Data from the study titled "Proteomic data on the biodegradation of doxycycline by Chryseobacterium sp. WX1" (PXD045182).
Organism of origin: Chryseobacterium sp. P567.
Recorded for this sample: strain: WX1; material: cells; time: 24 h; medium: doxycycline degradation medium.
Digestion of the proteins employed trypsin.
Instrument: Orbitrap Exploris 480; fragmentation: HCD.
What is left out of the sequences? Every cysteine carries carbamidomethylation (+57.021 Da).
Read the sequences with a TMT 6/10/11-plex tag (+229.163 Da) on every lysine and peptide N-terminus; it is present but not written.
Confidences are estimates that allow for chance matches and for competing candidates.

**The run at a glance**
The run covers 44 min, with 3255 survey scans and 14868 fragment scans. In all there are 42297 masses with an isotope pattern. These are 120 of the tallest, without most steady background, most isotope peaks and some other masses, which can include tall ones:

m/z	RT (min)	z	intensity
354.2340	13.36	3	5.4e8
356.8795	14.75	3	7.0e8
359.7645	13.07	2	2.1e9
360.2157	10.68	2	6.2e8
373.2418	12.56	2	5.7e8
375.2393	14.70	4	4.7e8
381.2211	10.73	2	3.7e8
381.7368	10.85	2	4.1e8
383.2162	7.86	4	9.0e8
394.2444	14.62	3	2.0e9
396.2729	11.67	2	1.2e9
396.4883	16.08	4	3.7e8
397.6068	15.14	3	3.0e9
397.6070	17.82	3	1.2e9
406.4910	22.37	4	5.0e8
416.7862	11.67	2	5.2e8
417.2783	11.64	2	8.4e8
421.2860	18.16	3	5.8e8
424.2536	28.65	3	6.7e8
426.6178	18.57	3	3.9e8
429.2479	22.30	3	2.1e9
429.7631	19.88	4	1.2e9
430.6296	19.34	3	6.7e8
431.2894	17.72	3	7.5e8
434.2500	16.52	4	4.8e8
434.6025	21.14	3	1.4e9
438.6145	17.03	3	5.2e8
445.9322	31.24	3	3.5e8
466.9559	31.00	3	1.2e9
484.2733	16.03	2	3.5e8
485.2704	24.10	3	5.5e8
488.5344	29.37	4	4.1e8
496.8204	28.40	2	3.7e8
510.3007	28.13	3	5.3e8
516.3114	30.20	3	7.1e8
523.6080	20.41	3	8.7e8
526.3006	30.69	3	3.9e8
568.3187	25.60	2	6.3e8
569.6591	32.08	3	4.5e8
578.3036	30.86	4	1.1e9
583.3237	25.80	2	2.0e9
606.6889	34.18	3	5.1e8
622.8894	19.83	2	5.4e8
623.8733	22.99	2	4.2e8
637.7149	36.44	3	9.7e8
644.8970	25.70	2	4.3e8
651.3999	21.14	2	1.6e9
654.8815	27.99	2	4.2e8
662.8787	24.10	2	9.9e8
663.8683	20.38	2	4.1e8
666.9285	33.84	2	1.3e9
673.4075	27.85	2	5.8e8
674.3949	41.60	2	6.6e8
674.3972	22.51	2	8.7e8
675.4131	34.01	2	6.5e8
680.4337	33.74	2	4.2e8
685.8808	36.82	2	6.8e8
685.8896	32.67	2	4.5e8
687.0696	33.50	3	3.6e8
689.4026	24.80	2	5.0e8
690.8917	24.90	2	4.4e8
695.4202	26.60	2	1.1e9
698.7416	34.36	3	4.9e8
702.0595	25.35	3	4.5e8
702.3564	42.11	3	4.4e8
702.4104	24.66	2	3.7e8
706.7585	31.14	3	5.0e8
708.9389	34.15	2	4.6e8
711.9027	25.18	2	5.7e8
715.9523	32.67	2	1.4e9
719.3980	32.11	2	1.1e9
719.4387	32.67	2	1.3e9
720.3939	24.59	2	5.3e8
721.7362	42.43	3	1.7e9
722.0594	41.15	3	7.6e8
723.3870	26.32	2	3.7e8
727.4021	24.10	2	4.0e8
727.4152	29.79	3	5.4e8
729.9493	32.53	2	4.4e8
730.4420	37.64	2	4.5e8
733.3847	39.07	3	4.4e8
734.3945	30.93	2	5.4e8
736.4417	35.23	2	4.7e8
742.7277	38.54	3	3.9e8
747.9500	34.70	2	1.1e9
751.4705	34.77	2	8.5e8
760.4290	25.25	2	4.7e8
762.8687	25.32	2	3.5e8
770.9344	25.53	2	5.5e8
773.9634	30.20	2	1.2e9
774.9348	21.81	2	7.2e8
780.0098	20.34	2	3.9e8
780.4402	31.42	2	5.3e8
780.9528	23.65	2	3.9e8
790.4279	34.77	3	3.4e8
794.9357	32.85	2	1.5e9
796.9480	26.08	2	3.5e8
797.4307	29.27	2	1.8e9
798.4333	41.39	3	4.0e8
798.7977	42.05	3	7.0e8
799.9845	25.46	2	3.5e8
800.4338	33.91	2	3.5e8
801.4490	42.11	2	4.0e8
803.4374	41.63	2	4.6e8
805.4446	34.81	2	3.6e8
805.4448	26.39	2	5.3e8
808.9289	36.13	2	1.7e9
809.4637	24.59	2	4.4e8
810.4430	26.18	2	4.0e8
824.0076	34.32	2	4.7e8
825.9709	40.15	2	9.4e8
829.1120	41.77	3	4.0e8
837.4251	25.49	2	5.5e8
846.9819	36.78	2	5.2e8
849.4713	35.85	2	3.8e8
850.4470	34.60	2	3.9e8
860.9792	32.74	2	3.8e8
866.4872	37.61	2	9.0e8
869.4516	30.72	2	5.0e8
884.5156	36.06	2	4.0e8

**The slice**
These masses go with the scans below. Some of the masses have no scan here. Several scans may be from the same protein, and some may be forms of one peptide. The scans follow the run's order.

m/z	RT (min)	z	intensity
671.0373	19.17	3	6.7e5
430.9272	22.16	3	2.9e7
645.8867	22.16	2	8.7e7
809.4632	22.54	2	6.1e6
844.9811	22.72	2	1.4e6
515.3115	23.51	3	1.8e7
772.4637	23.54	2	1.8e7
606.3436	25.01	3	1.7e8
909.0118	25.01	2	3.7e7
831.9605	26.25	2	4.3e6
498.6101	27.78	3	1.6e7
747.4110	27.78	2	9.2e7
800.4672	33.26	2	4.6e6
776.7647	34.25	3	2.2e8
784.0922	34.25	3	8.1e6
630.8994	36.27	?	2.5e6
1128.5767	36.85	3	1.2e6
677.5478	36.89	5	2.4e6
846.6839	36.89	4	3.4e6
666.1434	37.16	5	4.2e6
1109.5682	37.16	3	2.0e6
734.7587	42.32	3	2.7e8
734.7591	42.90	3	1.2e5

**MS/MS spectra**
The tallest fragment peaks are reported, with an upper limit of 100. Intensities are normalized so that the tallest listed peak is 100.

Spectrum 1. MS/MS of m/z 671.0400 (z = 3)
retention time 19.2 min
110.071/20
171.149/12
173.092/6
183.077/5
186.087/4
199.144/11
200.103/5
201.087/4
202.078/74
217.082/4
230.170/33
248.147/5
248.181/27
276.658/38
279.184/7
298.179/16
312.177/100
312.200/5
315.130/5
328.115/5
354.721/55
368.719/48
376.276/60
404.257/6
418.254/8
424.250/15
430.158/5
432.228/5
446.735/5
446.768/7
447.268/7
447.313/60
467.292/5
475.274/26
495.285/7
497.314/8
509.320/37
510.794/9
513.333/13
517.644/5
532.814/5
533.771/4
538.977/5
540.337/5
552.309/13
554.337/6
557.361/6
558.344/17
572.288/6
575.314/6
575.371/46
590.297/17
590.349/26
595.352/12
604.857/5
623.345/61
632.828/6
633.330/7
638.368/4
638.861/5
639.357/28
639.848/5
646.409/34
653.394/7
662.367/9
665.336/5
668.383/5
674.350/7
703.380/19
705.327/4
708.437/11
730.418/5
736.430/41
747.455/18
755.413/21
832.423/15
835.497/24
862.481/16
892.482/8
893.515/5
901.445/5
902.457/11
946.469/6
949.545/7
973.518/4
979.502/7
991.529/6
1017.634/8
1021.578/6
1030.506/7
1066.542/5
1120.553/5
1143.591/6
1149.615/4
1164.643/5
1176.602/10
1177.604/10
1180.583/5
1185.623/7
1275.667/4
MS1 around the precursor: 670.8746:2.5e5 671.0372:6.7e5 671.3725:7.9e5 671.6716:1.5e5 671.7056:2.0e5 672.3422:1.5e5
Explained peaks:
376.28	y1+
447.31	y2+
575.37	y3+
646.41	y4+
747.46	y5+
862.48	y6+
991.53	y7+
1176.60	y10+
1275.67	y11+
424.25	b2+
495.29	b3+
248.15	b3++
552.31	b4+
276.66	b4++
623.35	b5+
312.18	b5++
736.43	b6+
368.72	b6++
835.50	b7+
418.25	b7++
446.77	b8++
949.55	b9+
475.27	b9++
510.79	b10++
1149.62	b11+
575.31	b11++
632.83	b12++
557.36	y3-H2O+
558.34	y3-NH3+
973.52	y7-H2O+
674.35	b13-H2O++
467.29	a3+
595.35	a5+
708.44	a6+
173.09	internal TA
183.08	internal AE-H2O
186.09	internal GGA
200.10	internal AQ
201.09	internal AE
217.08	internal DT
315.13	internal GGAE
110.07	immonium H
230.17	intact tag
447.27	b8++ iso1
633.33	b12++ iso1
1177.60	y10+ iso1
Sequence: GHAGAIVGGAEDTAQAK
Certainty: firm, 99%
From: Succinate--CoA ligase [ADP-forming] subunit alpha (sucD, A0A1Z3W3T2, Chryseobacterium indologenes)

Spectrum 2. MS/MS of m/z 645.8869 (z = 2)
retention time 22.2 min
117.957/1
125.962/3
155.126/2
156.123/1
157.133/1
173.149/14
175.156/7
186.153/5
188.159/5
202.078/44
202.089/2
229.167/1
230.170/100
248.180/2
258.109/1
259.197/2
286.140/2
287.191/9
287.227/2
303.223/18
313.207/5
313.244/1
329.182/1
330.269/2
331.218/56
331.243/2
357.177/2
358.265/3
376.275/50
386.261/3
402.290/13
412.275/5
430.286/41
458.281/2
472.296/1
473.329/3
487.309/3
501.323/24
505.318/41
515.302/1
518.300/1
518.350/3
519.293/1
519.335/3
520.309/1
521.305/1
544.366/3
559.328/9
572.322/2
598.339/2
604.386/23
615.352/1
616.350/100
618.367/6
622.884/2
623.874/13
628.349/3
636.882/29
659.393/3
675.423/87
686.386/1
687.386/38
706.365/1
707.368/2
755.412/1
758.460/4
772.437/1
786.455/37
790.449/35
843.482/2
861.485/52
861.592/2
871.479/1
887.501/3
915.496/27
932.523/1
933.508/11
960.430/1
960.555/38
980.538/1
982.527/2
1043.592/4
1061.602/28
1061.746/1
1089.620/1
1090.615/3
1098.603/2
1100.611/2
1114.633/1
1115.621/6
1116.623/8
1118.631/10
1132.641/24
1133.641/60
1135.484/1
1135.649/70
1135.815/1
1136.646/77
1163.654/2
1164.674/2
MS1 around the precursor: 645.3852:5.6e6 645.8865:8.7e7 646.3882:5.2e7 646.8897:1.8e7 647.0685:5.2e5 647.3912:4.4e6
Explained peaks:
376.28	y1+
505.32	y2+
604.39	y3+
675.42	y4+
790.45	y5+
861.49	y6+
960.56	y7+
331.22	b1+
430.29	b2+
501.32	b3+
616.35	b4+
687.39	b5+
786.46	b6+
915.50	b7+
358.27	y1-H2O+
487.31	y2-H2O+
772.44	y5-H2O+
843.48	y6-H2O+
412.28	b2-H2O+
598.34	b4-H2O+
303.22	a1+
402.29	a2+
473.33	a3+
659.39	a5+
758.46	a6+
887.50	a7+
636.88	precursor-H2O++
258.11	internal ADA
286.14	internal VAD
357.18	internal VADA
230.17	intact tag
Sequence: TVADAVEK
Certainty: firm, 99%
From: Succinate--CoA ligase [ADP-forming] subunit alpha (sucD, A0A1Z3W3T2, Chryseobacterium indologenes)

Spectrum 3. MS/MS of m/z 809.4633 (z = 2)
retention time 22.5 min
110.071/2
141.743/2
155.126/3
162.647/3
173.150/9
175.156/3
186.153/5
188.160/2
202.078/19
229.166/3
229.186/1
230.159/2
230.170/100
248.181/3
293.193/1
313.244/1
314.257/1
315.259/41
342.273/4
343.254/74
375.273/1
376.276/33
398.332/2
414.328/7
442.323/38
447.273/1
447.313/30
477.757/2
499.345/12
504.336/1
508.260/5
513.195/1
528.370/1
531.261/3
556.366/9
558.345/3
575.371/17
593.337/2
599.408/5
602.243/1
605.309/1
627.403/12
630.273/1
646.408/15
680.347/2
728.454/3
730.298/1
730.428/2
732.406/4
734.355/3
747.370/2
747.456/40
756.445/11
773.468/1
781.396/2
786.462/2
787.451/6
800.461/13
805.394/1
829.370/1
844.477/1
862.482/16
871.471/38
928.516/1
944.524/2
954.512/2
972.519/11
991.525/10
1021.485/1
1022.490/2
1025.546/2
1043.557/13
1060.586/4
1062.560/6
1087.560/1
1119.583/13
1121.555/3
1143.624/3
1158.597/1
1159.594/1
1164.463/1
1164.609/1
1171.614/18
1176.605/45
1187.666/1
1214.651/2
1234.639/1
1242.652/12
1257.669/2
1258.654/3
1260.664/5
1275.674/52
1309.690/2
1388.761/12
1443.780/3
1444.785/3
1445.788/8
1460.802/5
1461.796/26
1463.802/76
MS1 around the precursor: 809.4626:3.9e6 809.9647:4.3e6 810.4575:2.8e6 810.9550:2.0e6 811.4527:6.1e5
Compared with scan 1, this peptide measures about 393.19 Da lighter. Shared peaks include scan 1's y2+, y3+, y4+, y5+, y6+, y7+, y10+ and y11+. Shifted by that mass: scan 1's b9+ to 556.37 (b4+ here), b11+ to 756.45 (b6+ here).
Explained peaks:
376.28	y1+
447.31	y2+
575.37	y3+
646.41	y4+
747.46	y5+
862.48	y6+
991.53	y7+
1062.56	y8+
1119.58	y9+
1176.61	y10+
1275.67	y11+
343.25	b1+
442.32	b2+
499.35	b3+
556.37	b4+
627.40	b5+
756.45	b6+
871.47	b7+
972.52	b8+
1043.56	b9+
1171.61	b10+
1242.65	b11+
558.35	y3-NH3+
730.43	y5-NH3+
844.48	y6-H2O+
1158.60	y10-H2O+
1257.67	y11-H2O+
1258.65	y11-NH3+
954.51	b8-H2O+
1025.55	b9-H2O+
315.26	a1+
414.33	a2+
528.37	a4+
599.41	a5+
728.45	a6+
944.52	a8+
1143.62	a10+
1214.65	a11+
800.46	precursor-H2O++
230.17	intact tag
1159.59	y10-H2O+ iso1
Sequence: IVGGAEDTAQAK
Certainty: firm, 99%
From: Succinate--CoA ligase [ADP-forming] subunit alpha (sucD, A0A1Z3W3T2, Chryseobacterium indologenes)

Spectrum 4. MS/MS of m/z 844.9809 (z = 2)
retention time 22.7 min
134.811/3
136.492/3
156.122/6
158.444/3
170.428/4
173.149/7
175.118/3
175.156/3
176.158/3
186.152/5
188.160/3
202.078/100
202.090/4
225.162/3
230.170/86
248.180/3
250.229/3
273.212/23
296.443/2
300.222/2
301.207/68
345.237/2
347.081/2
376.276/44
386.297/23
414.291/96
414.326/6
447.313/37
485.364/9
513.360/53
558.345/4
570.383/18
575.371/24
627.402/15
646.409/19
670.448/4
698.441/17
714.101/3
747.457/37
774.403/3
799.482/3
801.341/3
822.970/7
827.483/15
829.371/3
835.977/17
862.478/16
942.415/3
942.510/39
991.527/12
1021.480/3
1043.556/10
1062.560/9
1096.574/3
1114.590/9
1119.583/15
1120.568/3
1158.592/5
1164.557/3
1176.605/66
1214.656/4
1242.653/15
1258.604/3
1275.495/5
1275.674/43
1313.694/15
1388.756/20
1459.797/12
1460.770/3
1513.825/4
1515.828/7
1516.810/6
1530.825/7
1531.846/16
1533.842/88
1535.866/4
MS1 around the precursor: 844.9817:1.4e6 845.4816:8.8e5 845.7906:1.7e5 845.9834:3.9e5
Compared with scan 3, the neutral mass is about 71.04 Da heavier. The peaks in common include that scan's y4+, y5+, y6+, y7+, y8+, y9+, y10+ and y11+. Shifted by that mass: that scan's b1+ to 414.29 (b2+ here), b2+ to 513.36 (b3+ here), b3+ to 570.38 (b4+ here), b4+ to 627.40 (b5+ here), b5+ to 698.44 (b6+ here).
Explained peaks:
376.28	y1+
447.31	y2+
575.37	y3+
646.41	y4+
747.46	y5+
862.48	y6+
991.53	y7+
1062.56	y8+
1119.58	y9+
1176.61	y10+
1275.67	y11+
1388.76	y12+
301.21	b1+
414.29	b2+
513.36	b3+
570.38	b4+
627.40	b5+
698.44	b6+
827.48	b7+
942.51	b8+
1043.56	b9+
1114.59	b10+
1242.65	b11+
1313.69	b12+
558.35	y3-NH3+
1158.59	y10-H2O+
1096.57	b10-H2O+
273.21	a1+
386.30	a2+
485.36	a3+
670.45	a6+
799.48	a7+
1214.66	a11+
835.98	precursor-H2O++
230.17	intact tag
Sequence: AIVGGAEDTAQAK
Certainty: firm, 99%
From: Succinate--CoA ligase [ADP-forming] subunit alpha (sucD, A0A1Z3W3T2, Chryseobacterium indologenes)

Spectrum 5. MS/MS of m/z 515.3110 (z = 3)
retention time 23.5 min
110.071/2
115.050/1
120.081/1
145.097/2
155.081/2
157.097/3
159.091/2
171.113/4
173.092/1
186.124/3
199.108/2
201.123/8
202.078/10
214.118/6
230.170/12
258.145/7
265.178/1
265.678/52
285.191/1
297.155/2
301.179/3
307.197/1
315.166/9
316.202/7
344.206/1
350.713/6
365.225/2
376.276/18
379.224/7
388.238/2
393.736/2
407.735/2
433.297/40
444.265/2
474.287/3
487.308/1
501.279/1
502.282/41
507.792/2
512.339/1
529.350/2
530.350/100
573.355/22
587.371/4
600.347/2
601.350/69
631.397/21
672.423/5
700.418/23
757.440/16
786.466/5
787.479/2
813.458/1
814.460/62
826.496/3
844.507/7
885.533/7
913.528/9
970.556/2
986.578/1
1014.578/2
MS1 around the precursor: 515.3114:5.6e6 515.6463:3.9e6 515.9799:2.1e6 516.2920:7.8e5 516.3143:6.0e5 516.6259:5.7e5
Explained peaks:
376.28	y1+
433.30	y2+
530.35	y3+
265.68	y3++
631.40	y4+
316.20	y4++
787.48	y6+
844.51	y7+
388.24	b2+
502.28	b3+
601.35	b4+
700.42	b5+
757.44	b6+
814.46	b7+
913.53	b8+
1014.58	b9+
512.34	y3-H2O+
307.20	y4-H2O++
826.50	y7-H2O+
474.29	a3+
573.36	a4+
672.42	a5+
786.47	a7+
885.53	a8+
986.58	a9+
115.05	internal GG
155.08	internal PG
157.10	internal VG
171.11	internal TP-CO
186.12	internal NV-CO
199.11	internal TP
201.12	internal VT
214.12	internal NV
258.15	internal GVT
297.16	internal TNV-H2O
315.17	internal TNV
230.17	intact tag
Sequence: GTNVVGGVTPGK
Certainty: firm, 99%
From: Succinate--CoA ligase [ADP-forming] subunit alpha (sucD, A0A1Z3W3T2, Chryseobacterium indologenes)

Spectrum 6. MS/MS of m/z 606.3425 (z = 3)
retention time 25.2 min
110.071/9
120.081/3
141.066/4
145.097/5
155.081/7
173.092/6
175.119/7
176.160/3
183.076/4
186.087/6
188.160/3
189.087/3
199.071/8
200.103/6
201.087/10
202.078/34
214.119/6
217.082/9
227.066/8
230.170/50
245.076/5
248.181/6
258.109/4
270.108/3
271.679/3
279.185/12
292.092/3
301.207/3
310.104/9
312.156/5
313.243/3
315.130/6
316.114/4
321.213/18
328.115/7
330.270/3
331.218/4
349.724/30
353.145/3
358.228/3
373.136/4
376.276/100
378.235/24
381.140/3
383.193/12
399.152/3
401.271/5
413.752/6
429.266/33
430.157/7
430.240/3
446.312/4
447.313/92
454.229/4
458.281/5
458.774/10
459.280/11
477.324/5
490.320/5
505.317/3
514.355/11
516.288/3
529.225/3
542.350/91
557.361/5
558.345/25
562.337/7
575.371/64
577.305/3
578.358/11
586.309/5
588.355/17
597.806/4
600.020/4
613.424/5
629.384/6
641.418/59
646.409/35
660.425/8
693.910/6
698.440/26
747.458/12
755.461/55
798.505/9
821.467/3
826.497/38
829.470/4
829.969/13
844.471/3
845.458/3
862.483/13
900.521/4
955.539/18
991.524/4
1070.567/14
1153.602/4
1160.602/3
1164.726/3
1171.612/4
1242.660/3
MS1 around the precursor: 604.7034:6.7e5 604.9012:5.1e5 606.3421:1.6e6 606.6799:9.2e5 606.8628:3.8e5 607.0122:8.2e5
Against scan 4, the neutral mass is about 128.06 Da heavier. Shared peaks include scan 4's b1+, y1+, y2+, y3+, y4+, y5+, y6+ and y7+. Shifted by that mass: scan 4's b2+ to 542.35 (b4+ here), b3+ to 641.42 (b5+ here), b4+ to 698.44 (b6+ here), b5+ to 755.46 (b7+ here), b6+ to 826.50 (b8+ here).
Explained peaks:
376.28	y1+
447.31	y2+
575.37	y3+
646.41	y4+
747.46	y5+
862.48	y6+
991.52	y7+
301.21	b1+
358.23	b2+
429.27	b3+
542.35	b4+
641.42	b5+
698.44	b6+
755.46	b7+
826.50	b8+
955.54	b9+
1070.57	b10+
1171.61	b11+
1242.66	b12+
557.36	y3-H2O+
558.35	y3-NH3+
629.38	y4-NH3+
844.47	y6-H2O+
845.46	y6-NH3+
1153.60	b11-H2O+
401.27	a3+
514.36	a4+
613.42	a5+
798.51	a8+
145.10	internal TA-CO
155.08	internal TA-H2O
173.09	internal TA
183.08	internal AE-H2O
186.09	internal GGA
189.09	internal DT-CO
199.07	internal DT-H2O
200.10	internal AQ
201.09	internal AE
214.12	internal VGG
217.08	internal DT
227.07	internal ED-H2O
245.08	internal ED
258.11	internal GAE
315.13	internal GGAE
316.11	internal AED
373.14	internal GAED
230.17	intact tag
Sequence: AGAIVGGAEDTAQAK
Certainty: firm, 99%
From: Succinate--CoA ligase [ADP-forming] subunit alpha (sucD, A0A1Z3W3T2, Chryseobacterium indologenes)

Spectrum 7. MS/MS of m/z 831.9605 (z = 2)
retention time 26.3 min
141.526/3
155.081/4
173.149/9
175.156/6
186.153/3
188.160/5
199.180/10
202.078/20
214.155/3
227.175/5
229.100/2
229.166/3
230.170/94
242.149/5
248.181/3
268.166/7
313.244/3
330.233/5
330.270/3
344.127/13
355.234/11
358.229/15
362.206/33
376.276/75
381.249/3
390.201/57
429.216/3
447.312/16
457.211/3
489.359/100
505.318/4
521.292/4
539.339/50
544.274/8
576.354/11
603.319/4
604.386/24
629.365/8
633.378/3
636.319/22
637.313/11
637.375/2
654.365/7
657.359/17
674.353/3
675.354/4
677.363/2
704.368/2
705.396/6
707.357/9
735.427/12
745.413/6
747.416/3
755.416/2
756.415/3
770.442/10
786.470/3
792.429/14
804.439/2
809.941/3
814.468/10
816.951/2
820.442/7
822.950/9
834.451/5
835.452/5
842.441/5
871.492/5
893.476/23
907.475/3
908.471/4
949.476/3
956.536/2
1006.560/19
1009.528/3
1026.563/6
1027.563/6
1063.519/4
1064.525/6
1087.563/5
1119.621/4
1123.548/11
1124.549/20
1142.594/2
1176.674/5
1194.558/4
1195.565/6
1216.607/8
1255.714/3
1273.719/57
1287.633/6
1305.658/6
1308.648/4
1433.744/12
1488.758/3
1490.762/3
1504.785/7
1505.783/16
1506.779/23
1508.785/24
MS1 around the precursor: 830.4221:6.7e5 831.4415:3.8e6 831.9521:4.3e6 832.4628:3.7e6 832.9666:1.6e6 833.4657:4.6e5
Explained peaks:
376.28	y1+
447.31	y2+
576.35	y3+
705.40	y4+
792.43	y5+
893.48	y6+
1006.56	y7+
1176.67	y9+
1273.72	y10+
390.20	b1+
544.27	b3+
657.36	b4+
770.44	b5+
871.49	b6+
1087.56	b8+
1216.61	b9+
1287.63	b10+
1255.71	y10-H2O+
362.21	a1+
629.37	a4+
822.95	precursor-H2O++
268.17	internal PGI
381.25	internal PGII
230.17	intact tag
Sequence: CPGIITSEEAK
Certainty: firm, 99%
From: Succinate--CoA ligase [ADP-forming] subunit alpha (sucD, A0A1Z3W3T2, Chryseobacterium indologenes)

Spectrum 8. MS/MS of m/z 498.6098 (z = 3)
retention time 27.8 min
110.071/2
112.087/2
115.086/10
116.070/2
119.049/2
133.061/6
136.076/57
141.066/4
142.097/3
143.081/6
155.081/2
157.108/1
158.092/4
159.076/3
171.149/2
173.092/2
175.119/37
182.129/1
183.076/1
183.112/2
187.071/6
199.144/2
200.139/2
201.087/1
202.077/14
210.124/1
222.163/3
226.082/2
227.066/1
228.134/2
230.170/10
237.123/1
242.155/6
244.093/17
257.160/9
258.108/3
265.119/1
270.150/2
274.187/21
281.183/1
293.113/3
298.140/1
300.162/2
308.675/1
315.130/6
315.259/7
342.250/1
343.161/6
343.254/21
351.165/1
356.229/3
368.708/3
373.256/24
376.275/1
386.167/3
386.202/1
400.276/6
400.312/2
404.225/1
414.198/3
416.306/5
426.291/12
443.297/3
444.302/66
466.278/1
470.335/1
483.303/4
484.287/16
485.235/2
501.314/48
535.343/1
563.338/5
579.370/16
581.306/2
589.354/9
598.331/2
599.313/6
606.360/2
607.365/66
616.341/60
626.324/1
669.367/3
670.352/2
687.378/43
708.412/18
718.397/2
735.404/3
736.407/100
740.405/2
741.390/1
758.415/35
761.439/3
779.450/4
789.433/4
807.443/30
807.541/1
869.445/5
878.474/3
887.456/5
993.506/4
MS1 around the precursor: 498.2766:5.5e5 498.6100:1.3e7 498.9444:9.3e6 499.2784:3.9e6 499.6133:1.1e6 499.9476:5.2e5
Explained peaks:
175.12	y1+
274.19	y2+
373.26	y3+
501.31	y4+
616.34	y5+
308.68	y5++
687.38	y6+
758.42	y7+
887.46	y8+
343.25	b1+
444.30	b2+
607.37	b3+
736.41	b4+
807.44	b5+
878.47	b6+
993.51	b7+
157.11	y1-H2O+
158.09	y1-NH3+
257.16	y2-NH3+
356.23	y3-NH3+
483.30	y4-H2O+
484.29	y4-NH3+
598.33	y5-H2O+
599.31	y5-NH3+
300.16	y5-NH3++
669.37	y6-H2O+
670.35	y6-NH3+
740.41	y7-H2O+
741.39	y7-NH3+
869.45	y8-H2O+
426.29	b2-H2O+
589.35	b3-H2O+
718.40	b4-H2O+
789.43	b5-H2O+
315.26	a1+
416.31	a2+
579.37	a3+
708.41	a4+
779.45	a5+
115.09	internal AA-CO
143.08	internal AA
159.08	internal AD-CO
171.15	internal VV-CO
173.09	internal EA-CO
183.08	internal EA-H2O
187.07	internal AD
199.14	internal VV
200.14	internal QV-CO
201.09	internal EA
228.13	internal QV
237.12	internal TY-CO
244.09	internal DQ
258.11	internal AAD
265.12	internal TY
293.11	internal YE
315.13	internal ADQ
343.16	internal DQV
386.17	internal AADQ
414.20	internal ADQV
112.09	immonium R-NH3
136.08	immonium Y
230.17	intact tag
Sequence: LTYEAADQVVR
Certainty: firm, 99%
From: Succinate--CoA ligase [ADP-forming] subunit alpha (sucD, A0A1Z3W3T2, Chryseobacterium indologenes)

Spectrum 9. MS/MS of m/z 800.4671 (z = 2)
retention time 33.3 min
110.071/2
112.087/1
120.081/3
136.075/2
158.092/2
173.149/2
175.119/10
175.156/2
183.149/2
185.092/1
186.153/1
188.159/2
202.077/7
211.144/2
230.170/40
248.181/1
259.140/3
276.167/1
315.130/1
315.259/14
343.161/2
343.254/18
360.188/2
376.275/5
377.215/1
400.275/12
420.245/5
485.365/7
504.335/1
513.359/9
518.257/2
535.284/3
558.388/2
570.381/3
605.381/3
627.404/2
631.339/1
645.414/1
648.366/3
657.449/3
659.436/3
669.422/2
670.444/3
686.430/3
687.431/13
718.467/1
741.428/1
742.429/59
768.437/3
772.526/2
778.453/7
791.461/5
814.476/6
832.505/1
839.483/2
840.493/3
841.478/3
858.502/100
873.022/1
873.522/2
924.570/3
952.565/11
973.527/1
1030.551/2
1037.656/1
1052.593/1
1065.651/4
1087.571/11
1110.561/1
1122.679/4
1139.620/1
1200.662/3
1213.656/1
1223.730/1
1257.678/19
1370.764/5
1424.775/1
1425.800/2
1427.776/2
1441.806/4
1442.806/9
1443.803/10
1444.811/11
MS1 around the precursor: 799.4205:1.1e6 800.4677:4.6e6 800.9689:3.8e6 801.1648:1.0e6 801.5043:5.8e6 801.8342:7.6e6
Explained peaks:
175.12	y1+
276.17	y2+
377.22	y3+
535.28	y5+
648.37	y6+
858.50	y8+
973.53	y9+
1030.55	y10+
1087.57	y11+
1200.66	y12+
1257.68	y13+
343.25	b1+
400.28	b2+
513.36	b3+
570.38	b4+
627.40	b5+
742.43	b6+
839.48	b7+
952.57	b8+
1065.65	b9+
1122.68	b10+
1223.73	b11+
158.09	y1-NH3+
259.14	y2-NH3+
360.19	y3-NH3+
518.26	y5-NH3+
631.34	y6-NH3+
840.49	y8-H2O+
841.48	y8-NH3+
315.26	a1+
485.37	a3+
924.57	a8+
1037.66	a9+
791.46	precursor-H2O++
183.15	internal PI-CO
211.14	internal PI
343.16	internal IGGD
112.09	immonium R-NH3
230.17	intact tag
Sequence: IGIGGDPIIGTTTR
Certainty: firm, 99%
From: Succinate--CoA ligase [ADP-forming] subunit alpha (sucD, A0A1Z3W3T2, Chryseobacterium indologenes)

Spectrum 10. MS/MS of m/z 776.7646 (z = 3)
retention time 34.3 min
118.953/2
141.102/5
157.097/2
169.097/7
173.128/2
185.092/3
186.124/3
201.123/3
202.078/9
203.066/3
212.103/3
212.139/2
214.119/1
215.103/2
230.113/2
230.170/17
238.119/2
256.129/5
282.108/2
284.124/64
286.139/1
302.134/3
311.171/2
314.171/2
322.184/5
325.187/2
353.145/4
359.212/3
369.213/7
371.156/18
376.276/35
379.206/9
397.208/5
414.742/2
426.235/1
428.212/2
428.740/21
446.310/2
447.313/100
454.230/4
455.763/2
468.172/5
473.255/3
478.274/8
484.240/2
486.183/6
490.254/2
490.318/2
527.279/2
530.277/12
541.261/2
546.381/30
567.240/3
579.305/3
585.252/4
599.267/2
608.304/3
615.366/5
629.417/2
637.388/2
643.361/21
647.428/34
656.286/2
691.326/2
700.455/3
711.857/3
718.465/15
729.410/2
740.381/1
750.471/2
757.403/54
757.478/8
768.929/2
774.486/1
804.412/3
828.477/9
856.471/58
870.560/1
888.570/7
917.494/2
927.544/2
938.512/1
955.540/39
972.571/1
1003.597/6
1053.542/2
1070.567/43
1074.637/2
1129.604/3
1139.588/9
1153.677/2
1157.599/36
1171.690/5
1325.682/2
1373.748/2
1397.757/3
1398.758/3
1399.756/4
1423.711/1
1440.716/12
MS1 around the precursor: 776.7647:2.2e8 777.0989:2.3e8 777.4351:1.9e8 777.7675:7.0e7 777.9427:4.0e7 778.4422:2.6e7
Explained peaks:
376.28	y1+
447.31	y2+
546.38	y3+
647.43	y4+
718.47	y5+
888.57	y7+
1003.60	y8+
1074.64	y9+
1171.69	y10+
1373.75	y12+
359.21	b1+
473.26	b2+
530.28	b3+
643.36	b4+
757.40	b5+
856.47	b6+
955.54	b7+
1070.57	b8+
1157.60	b9+
1325.68	b11+
1440.72	b12+
629.42	y4-H2O+
700.46	y5-H2O+
757.48	y6-H2O+
870.56	y7-H2O+
1153.68	y10-H2O+
740.38	b5-NH3+
938.51	b7-NH3+
1053.54	b8-NH3+
1139.59	b9-H2O+
615.37	a4+
729.41	a5+
828.48	a6+
927.54	a7+
1129.60	a9+
141.10	internal PA-CO
157.10	internal SP-CO
169.10	internal PA
173.13	internal TV-CO
185.09	internal SP
186.12	internal NV-CO
201.12	internal TV
203.07	internal DS
212.10	internal GAT-H2O
214.12	internal NV
215.10	internal VD
230.11	internal GAT
238.12	internal SPA-H2O
256.13	internal SPA
284.12	internal PAD
286.14	internal DIG
302.13	internal VDS
314.17	internal VVD
371.16	internal DSPA
397.21	internal PADI
428.21	internal NVVD
454.23	internal PADIG
230.17	intact tag
Sequence: ENGINVVDSPADIGATVAK
Certainty: firm, 99%
From: Succinate--CoA ligase [ADP-forming] subunit alpha (sucD, A0A1Z3W3T2, Chryseobacterium indologenes)

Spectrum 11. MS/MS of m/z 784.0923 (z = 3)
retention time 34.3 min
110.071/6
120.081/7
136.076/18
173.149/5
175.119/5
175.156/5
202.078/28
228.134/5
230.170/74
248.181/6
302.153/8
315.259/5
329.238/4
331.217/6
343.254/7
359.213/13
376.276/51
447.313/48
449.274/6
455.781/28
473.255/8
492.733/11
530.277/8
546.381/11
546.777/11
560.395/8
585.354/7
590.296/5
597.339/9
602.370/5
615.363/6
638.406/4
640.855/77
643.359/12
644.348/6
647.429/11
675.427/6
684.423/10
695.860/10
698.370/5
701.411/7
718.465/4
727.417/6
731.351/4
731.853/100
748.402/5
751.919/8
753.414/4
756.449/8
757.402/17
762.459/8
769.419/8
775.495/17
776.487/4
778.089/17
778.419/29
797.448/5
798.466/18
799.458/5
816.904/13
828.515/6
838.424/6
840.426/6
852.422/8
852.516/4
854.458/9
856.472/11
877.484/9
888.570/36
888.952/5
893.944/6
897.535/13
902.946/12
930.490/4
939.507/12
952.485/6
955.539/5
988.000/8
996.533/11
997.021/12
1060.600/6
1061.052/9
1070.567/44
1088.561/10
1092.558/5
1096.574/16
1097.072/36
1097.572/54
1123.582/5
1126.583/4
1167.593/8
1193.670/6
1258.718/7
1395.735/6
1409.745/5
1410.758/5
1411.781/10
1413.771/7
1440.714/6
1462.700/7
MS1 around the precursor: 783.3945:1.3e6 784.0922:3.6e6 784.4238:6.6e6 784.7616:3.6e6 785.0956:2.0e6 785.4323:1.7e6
Relative to scan 10, this peptide measures about 21.98 Da heavier. Recurring here: that scan's b7+, b8+, y1+, y2+, y3+, y4+, y5+ and y7+. Shifted by that mass: scan 10's b12+ to 1462.70, y10+ to 1193.67, y12+ to 1395.74.
Explained peaks:
376.28	y1+
447.31	y2+
546.38	y3+
647.43	y4+
718.47	y5+
775.50	y6+
888.57	y7+
1193.67	y10+
597.34	y10++
640.86	y11++
1395.74	y12+
698.37	y12++
854.46	y15++
939.51	y17++
996.53	y18++
359.21	b1+
473.26	b2+
530.28	b3+
643.36	b4+
757.40	b5+
856.47	b6+
955.54	b7+
1070.57	b8+
1462.70	b12+
331.22	a1+
615.36	a4+
778.09	precursor-H2O+++
778.42	precursor-NH3+++
230.17	intact tag
Sequence: ENGINVVDSPADIGATVAK + a sodium ion in place of a proton (+21.982 Da) (site open)
Certainty: good, 90%
From: Succinate--CoA ligase [ADP-forming] subunit alpha (sucD, A0A1Z3W3T2, Chryseobacterium indologenes)

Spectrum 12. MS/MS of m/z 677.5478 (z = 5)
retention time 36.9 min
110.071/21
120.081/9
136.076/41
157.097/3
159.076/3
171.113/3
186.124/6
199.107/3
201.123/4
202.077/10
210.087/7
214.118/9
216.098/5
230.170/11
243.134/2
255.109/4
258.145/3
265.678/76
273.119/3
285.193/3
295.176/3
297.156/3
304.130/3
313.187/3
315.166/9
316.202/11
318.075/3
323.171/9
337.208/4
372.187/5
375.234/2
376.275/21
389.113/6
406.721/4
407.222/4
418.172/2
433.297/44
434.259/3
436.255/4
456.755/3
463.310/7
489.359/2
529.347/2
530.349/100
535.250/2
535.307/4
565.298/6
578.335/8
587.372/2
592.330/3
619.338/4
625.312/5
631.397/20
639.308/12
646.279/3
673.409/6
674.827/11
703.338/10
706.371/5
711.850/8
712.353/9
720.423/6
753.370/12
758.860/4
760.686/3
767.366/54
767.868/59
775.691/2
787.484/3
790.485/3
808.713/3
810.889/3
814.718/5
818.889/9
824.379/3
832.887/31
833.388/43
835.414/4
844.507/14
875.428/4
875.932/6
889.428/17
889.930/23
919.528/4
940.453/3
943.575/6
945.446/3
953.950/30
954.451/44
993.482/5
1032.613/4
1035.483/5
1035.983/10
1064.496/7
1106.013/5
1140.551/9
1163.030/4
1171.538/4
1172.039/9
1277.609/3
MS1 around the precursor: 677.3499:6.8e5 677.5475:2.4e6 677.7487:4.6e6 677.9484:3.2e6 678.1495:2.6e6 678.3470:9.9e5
Against scan 5, the neutral mass is about 1839.79 Da heavier. Shared peaks include scan 5's y1+, y2+, y3+, y3++, y4+, y4++, y6+ and y7+.
Explained peaks:
376.28	y1+
433.30	y2+
530.35	y3+
265.68	y3++
631.40	y4+
316.20	y4++
787.48	y6+
844.51	y7+
943.58	y8+
434.26	b2+
535.31	b3+
592.33	b4+
706.37	b5+
835.41	b6+
993.48	b8+
1140.55	b9+
1277.61	b10+
639.31	b10++
674.83	b11++
703.34	b12++
767.37	b13++
832.89	b14++
889.43	b15++
953.95	b16++
1035.48	b17++
1171.54	b20++
758.86	b13-NH3++
824.38	b14-NH3++
1106.01	b19-NH3++
1163.03	b20-NH3++
157.10	internal VG
159.08	internal TG
171.11	internal TP-CO
186.12	internal NV-CO
199.11	internal TP
201.12	internal VT
214.12	internal NV
216.10	internal TN
243.13	internal IE
255.11	internal TGN-H2O
258.15	internal GVT
273.12	internal TGN
297.16	internal TNV-H2O
313.19	internal NVV
315.17	internal TNV
372.19	internal GTNV
110.07	immonium H
120.08	immonium F
136.08	immonium Y
230.17	intact tag
767.87	b13++ iso1
833.39	b14++ iso1
889.93	b15++ iso1
954.45	b16++ iso1
1035.98	b17++ iso1
1172.04	b20++ iso1
Sequence: GFTGNEGTFHAGQMIEYGTNVVGGVTPGK
Certainty: firm, 99%
From: Succinate--CoA ligase [ADP-forming] subunit alpha (sucD, A0A1Z3W3T2, Chryseobacterium indologenes)

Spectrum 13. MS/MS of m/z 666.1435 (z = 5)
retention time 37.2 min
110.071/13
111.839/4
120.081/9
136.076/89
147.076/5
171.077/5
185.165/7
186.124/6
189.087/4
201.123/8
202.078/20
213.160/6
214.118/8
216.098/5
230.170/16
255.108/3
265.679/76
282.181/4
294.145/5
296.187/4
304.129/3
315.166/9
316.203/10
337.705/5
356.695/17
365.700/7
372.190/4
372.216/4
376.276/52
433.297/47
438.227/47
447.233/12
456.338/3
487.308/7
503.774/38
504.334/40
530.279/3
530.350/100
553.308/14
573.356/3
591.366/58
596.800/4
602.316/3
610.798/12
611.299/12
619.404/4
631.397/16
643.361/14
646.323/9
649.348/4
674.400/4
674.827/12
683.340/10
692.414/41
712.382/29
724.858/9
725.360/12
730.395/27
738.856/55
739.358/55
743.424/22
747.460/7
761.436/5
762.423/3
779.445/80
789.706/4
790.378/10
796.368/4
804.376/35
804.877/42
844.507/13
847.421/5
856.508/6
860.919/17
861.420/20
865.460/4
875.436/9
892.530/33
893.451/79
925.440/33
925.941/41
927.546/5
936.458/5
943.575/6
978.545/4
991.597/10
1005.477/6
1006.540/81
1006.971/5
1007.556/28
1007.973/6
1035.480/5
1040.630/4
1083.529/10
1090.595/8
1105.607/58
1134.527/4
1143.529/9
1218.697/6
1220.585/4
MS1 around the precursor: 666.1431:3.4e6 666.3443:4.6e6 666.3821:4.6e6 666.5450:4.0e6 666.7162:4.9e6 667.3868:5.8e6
Compared with scan 12, the neutral mass is about 57.02 Da lighter. Recurring here: scan 12's y1+, y2+, y3+, y3++, y4+, y4++, y7+ and y8+. Shifted by that mass, divided by the ion's charge: scan 12's b5+ to 649.35 (b4+ here), b8+ to 936.46 (b7+ here), b9+ to 1083.53 (b8+ here), b10+ to 1220.59 (b9+ here), b10++ to 610.80 (b9++ here).
Explained peaks:
376.28	y1+
433.30	y2+
530.35	y3+
265.68	y3++
631.40	y4+
316.20	y4++
844.51	y7+
943.58	y8+
893.45	y24+++
649.35	b4+
936.46	b7+
1083.53	b8+
1220.59	b9+
610.80	b9++
646.32	b10++
674.83	b11++
738.86	b12++
804.38	b13++
860.92	b14++
925.44	b15++
1006.97	b16++
1035.48	b17++
186.12	internal NV-CO
201.12	internal VT
214.12	internal NV
216.10	internal TN
315.17	internal TNV
372.19	internal GTNV
110.07	immonium H
120.08	immonium F
136.08	immonium Y
230.17	intact tag
611.30	b9++ iso1
739.36	b12++ iso1
804.88	b13++ iso1
861.42	b14++ iso1
925.94	b15++ iso1
Sequence: FTGNEGTFHAGQMIEYGTNVVGGVTPGK
Certainty: firm, 99%
From: Succinate--CoA ligase [ADP-forming] subunit alpha (sucD, A0A1Z3W3T2, Chryseobacterium indologenes)

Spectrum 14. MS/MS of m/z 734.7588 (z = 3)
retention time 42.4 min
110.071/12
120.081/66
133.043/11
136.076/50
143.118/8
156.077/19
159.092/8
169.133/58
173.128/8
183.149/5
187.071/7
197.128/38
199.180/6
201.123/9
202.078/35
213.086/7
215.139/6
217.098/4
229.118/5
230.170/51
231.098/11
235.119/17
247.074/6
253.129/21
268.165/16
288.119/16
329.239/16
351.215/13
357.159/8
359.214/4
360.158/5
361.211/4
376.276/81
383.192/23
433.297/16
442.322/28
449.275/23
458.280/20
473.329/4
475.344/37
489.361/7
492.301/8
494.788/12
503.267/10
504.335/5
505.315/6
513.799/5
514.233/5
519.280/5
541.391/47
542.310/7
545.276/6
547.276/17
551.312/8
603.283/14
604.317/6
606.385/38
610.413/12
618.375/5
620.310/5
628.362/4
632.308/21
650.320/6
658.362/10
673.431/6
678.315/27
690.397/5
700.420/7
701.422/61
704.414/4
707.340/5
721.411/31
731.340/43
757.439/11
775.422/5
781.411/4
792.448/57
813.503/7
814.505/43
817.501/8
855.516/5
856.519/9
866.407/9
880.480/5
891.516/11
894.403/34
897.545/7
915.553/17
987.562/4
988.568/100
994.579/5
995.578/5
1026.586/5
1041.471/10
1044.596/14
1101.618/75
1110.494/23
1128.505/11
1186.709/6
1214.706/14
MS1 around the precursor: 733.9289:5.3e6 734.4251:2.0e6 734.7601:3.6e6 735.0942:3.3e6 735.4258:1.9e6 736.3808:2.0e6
Explained peaks:
376.28	y1+
475.34	y2+
606.39	y3+
721.41	y4+
361.21	y4++
792.45	y5+
891.52	y6+
988.57	y7+
494.79	y7++
329.24	b1+
442.32	b2+
541.39	b3+
701.42	b4+
814.51	b5+
915.55	b6+
1044.60	b7+
1101.62	b8+
1214.71	b9+
775.42	y5-NH3+
897.55	b6-H2O+
1026.59	b7-H2O+
673.43	a4+
1186.71	a9+
169.13	internal PV-CO
187.07	internal EG
197.13	internal PV
213.09	internal TE-H2O
215.14	internal IT
231.10	internal TE
247.07	internal DM
268.17	internal GIP
288.12	internal TEG
383.19	internal PVAD
514.23	internal PVADM
133.04	immonium C(cam)
230.17	intact tag
Sequence: VIVCITEGIPVADMVK
Certainty: firm, 99%
From: Succinate--CoA ligase [ADP-forming] subunit alpha (sucD, A0A1Z3W3T2, Chryseobacterium indologenes)

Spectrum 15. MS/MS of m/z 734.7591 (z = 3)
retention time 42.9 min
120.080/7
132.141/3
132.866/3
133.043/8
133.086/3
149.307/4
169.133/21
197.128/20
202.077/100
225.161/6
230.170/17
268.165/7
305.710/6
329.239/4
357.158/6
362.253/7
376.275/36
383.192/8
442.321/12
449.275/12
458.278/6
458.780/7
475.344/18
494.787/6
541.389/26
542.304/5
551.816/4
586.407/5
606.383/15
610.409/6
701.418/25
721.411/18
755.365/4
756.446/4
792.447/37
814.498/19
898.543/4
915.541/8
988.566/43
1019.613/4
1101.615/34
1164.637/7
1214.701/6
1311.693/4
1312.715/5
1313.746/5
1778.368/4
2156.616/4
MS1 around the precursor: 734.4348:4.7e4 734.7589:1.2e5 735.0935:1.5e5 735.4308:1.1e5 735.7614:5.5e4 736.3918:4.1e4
The same precursor as scan 14. Recurring here: scan 14's b9+, y1+, y2+, y3+, y4+, y5+, y7+ and y7++.
Explained peaks:
376.28	y1+
475.34	y2+
606.38	y3+
721.41	y4+
792.45	y5+
988.57	y7+
494.79	y7++
329.24	b1+
442.32	b2+
541.39	b3+
701.42	b4+
814.50	b5+
1101.62	b8+
1214.70	b9+
169.13	internal PV-CO
197.13	internal PV
268.17	internal GIP
383.19	internal PVAD
133.04	immonium C(cam)
230.17	intact tag
Sequence: VIVCITEGIPVADMVK
Certainty: firm, 99%
From: Succinate--CoA ligase [ADP-forming] subunit alpha (sucD, A0A1Z3W3T2, Chryseobacterium indologenes)

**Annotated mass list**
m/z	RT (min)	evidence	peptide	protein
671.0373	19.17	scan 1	GHAGAIVGGAEDTAQAK	sucD
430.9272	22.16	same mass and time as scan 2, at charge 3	TVADAVEK	sucD
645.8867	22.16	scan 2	TVADAVEK	sucD
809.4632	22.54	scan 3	IVGGAEDTAQAK	sucD
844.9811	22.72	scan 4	AIVGGAEDTAQAK	sucD
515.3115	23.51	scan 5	GTNVVGGVTPGK	sucD
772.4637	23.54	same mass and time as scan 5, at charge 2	GTNVVGGVTPGK	sucD
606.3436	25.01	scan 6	AGAIVGGAEDTAQAK	sucD
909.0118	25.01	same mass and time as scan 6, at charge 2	AGAIVGGAEDTAQAK	sucD
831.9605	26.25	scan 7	CPGIITSEEAK	sucD
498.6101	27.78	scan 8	LTYEAADQVVR	sucD
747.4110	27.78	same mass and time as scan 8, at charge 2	LTYEAADQVVR	sucD
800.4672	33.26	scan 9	IGIGGDPIIGTTTR	sucD
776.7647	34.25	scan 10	ENGINVVDSPADIGATVAK	sucD
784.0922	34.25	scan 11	ENGINVVDSPADIGATVAK and a sodium ion in place of a proton (+21.982 Da), position not fixed by the fragments	sucD
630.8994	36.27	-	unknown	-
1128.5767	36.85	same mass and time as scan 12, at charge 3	GFTGNEGTFHAGQMIEYGTNVVGGVTPGK	sucD
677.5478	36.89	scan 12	GFTGNEGTFHAGQMIEYGTNVVGGVTPGK	sucD
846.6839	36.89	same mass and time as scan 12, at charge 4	GFTGNEGTFHAGQMIEYGTNVVGGVTPGK	sucD
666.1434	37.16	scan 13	FTGNEGTFHAGQMIEYGTNVVGGVTPGK	sucD
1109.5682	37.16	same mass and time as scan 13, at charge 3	FTGNEGTFHAGQMIEYGTNVVGGVTPGK	sucD
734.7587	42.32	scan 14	VIVCITEGIPVADMVK	sucD
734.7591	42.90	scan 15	VIVCITEGIPVADMVK	sucD

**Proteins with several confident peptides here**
- Scans 1, 2, 3, 4, 5, 6, 7, 8, 9, 10, 11, 12, 13, 14 and 15: 13 peptides of Succinate--CoA ligase [ADP-forming] subunit alpha (sucD, A0A1Z3W3T2, Chryseobacterium indologenes). These scans cover residues 15-43, 56-63, 92-107, 124-134, 157-167, 176-189, 247-263 and 269-287 of its 290 residues.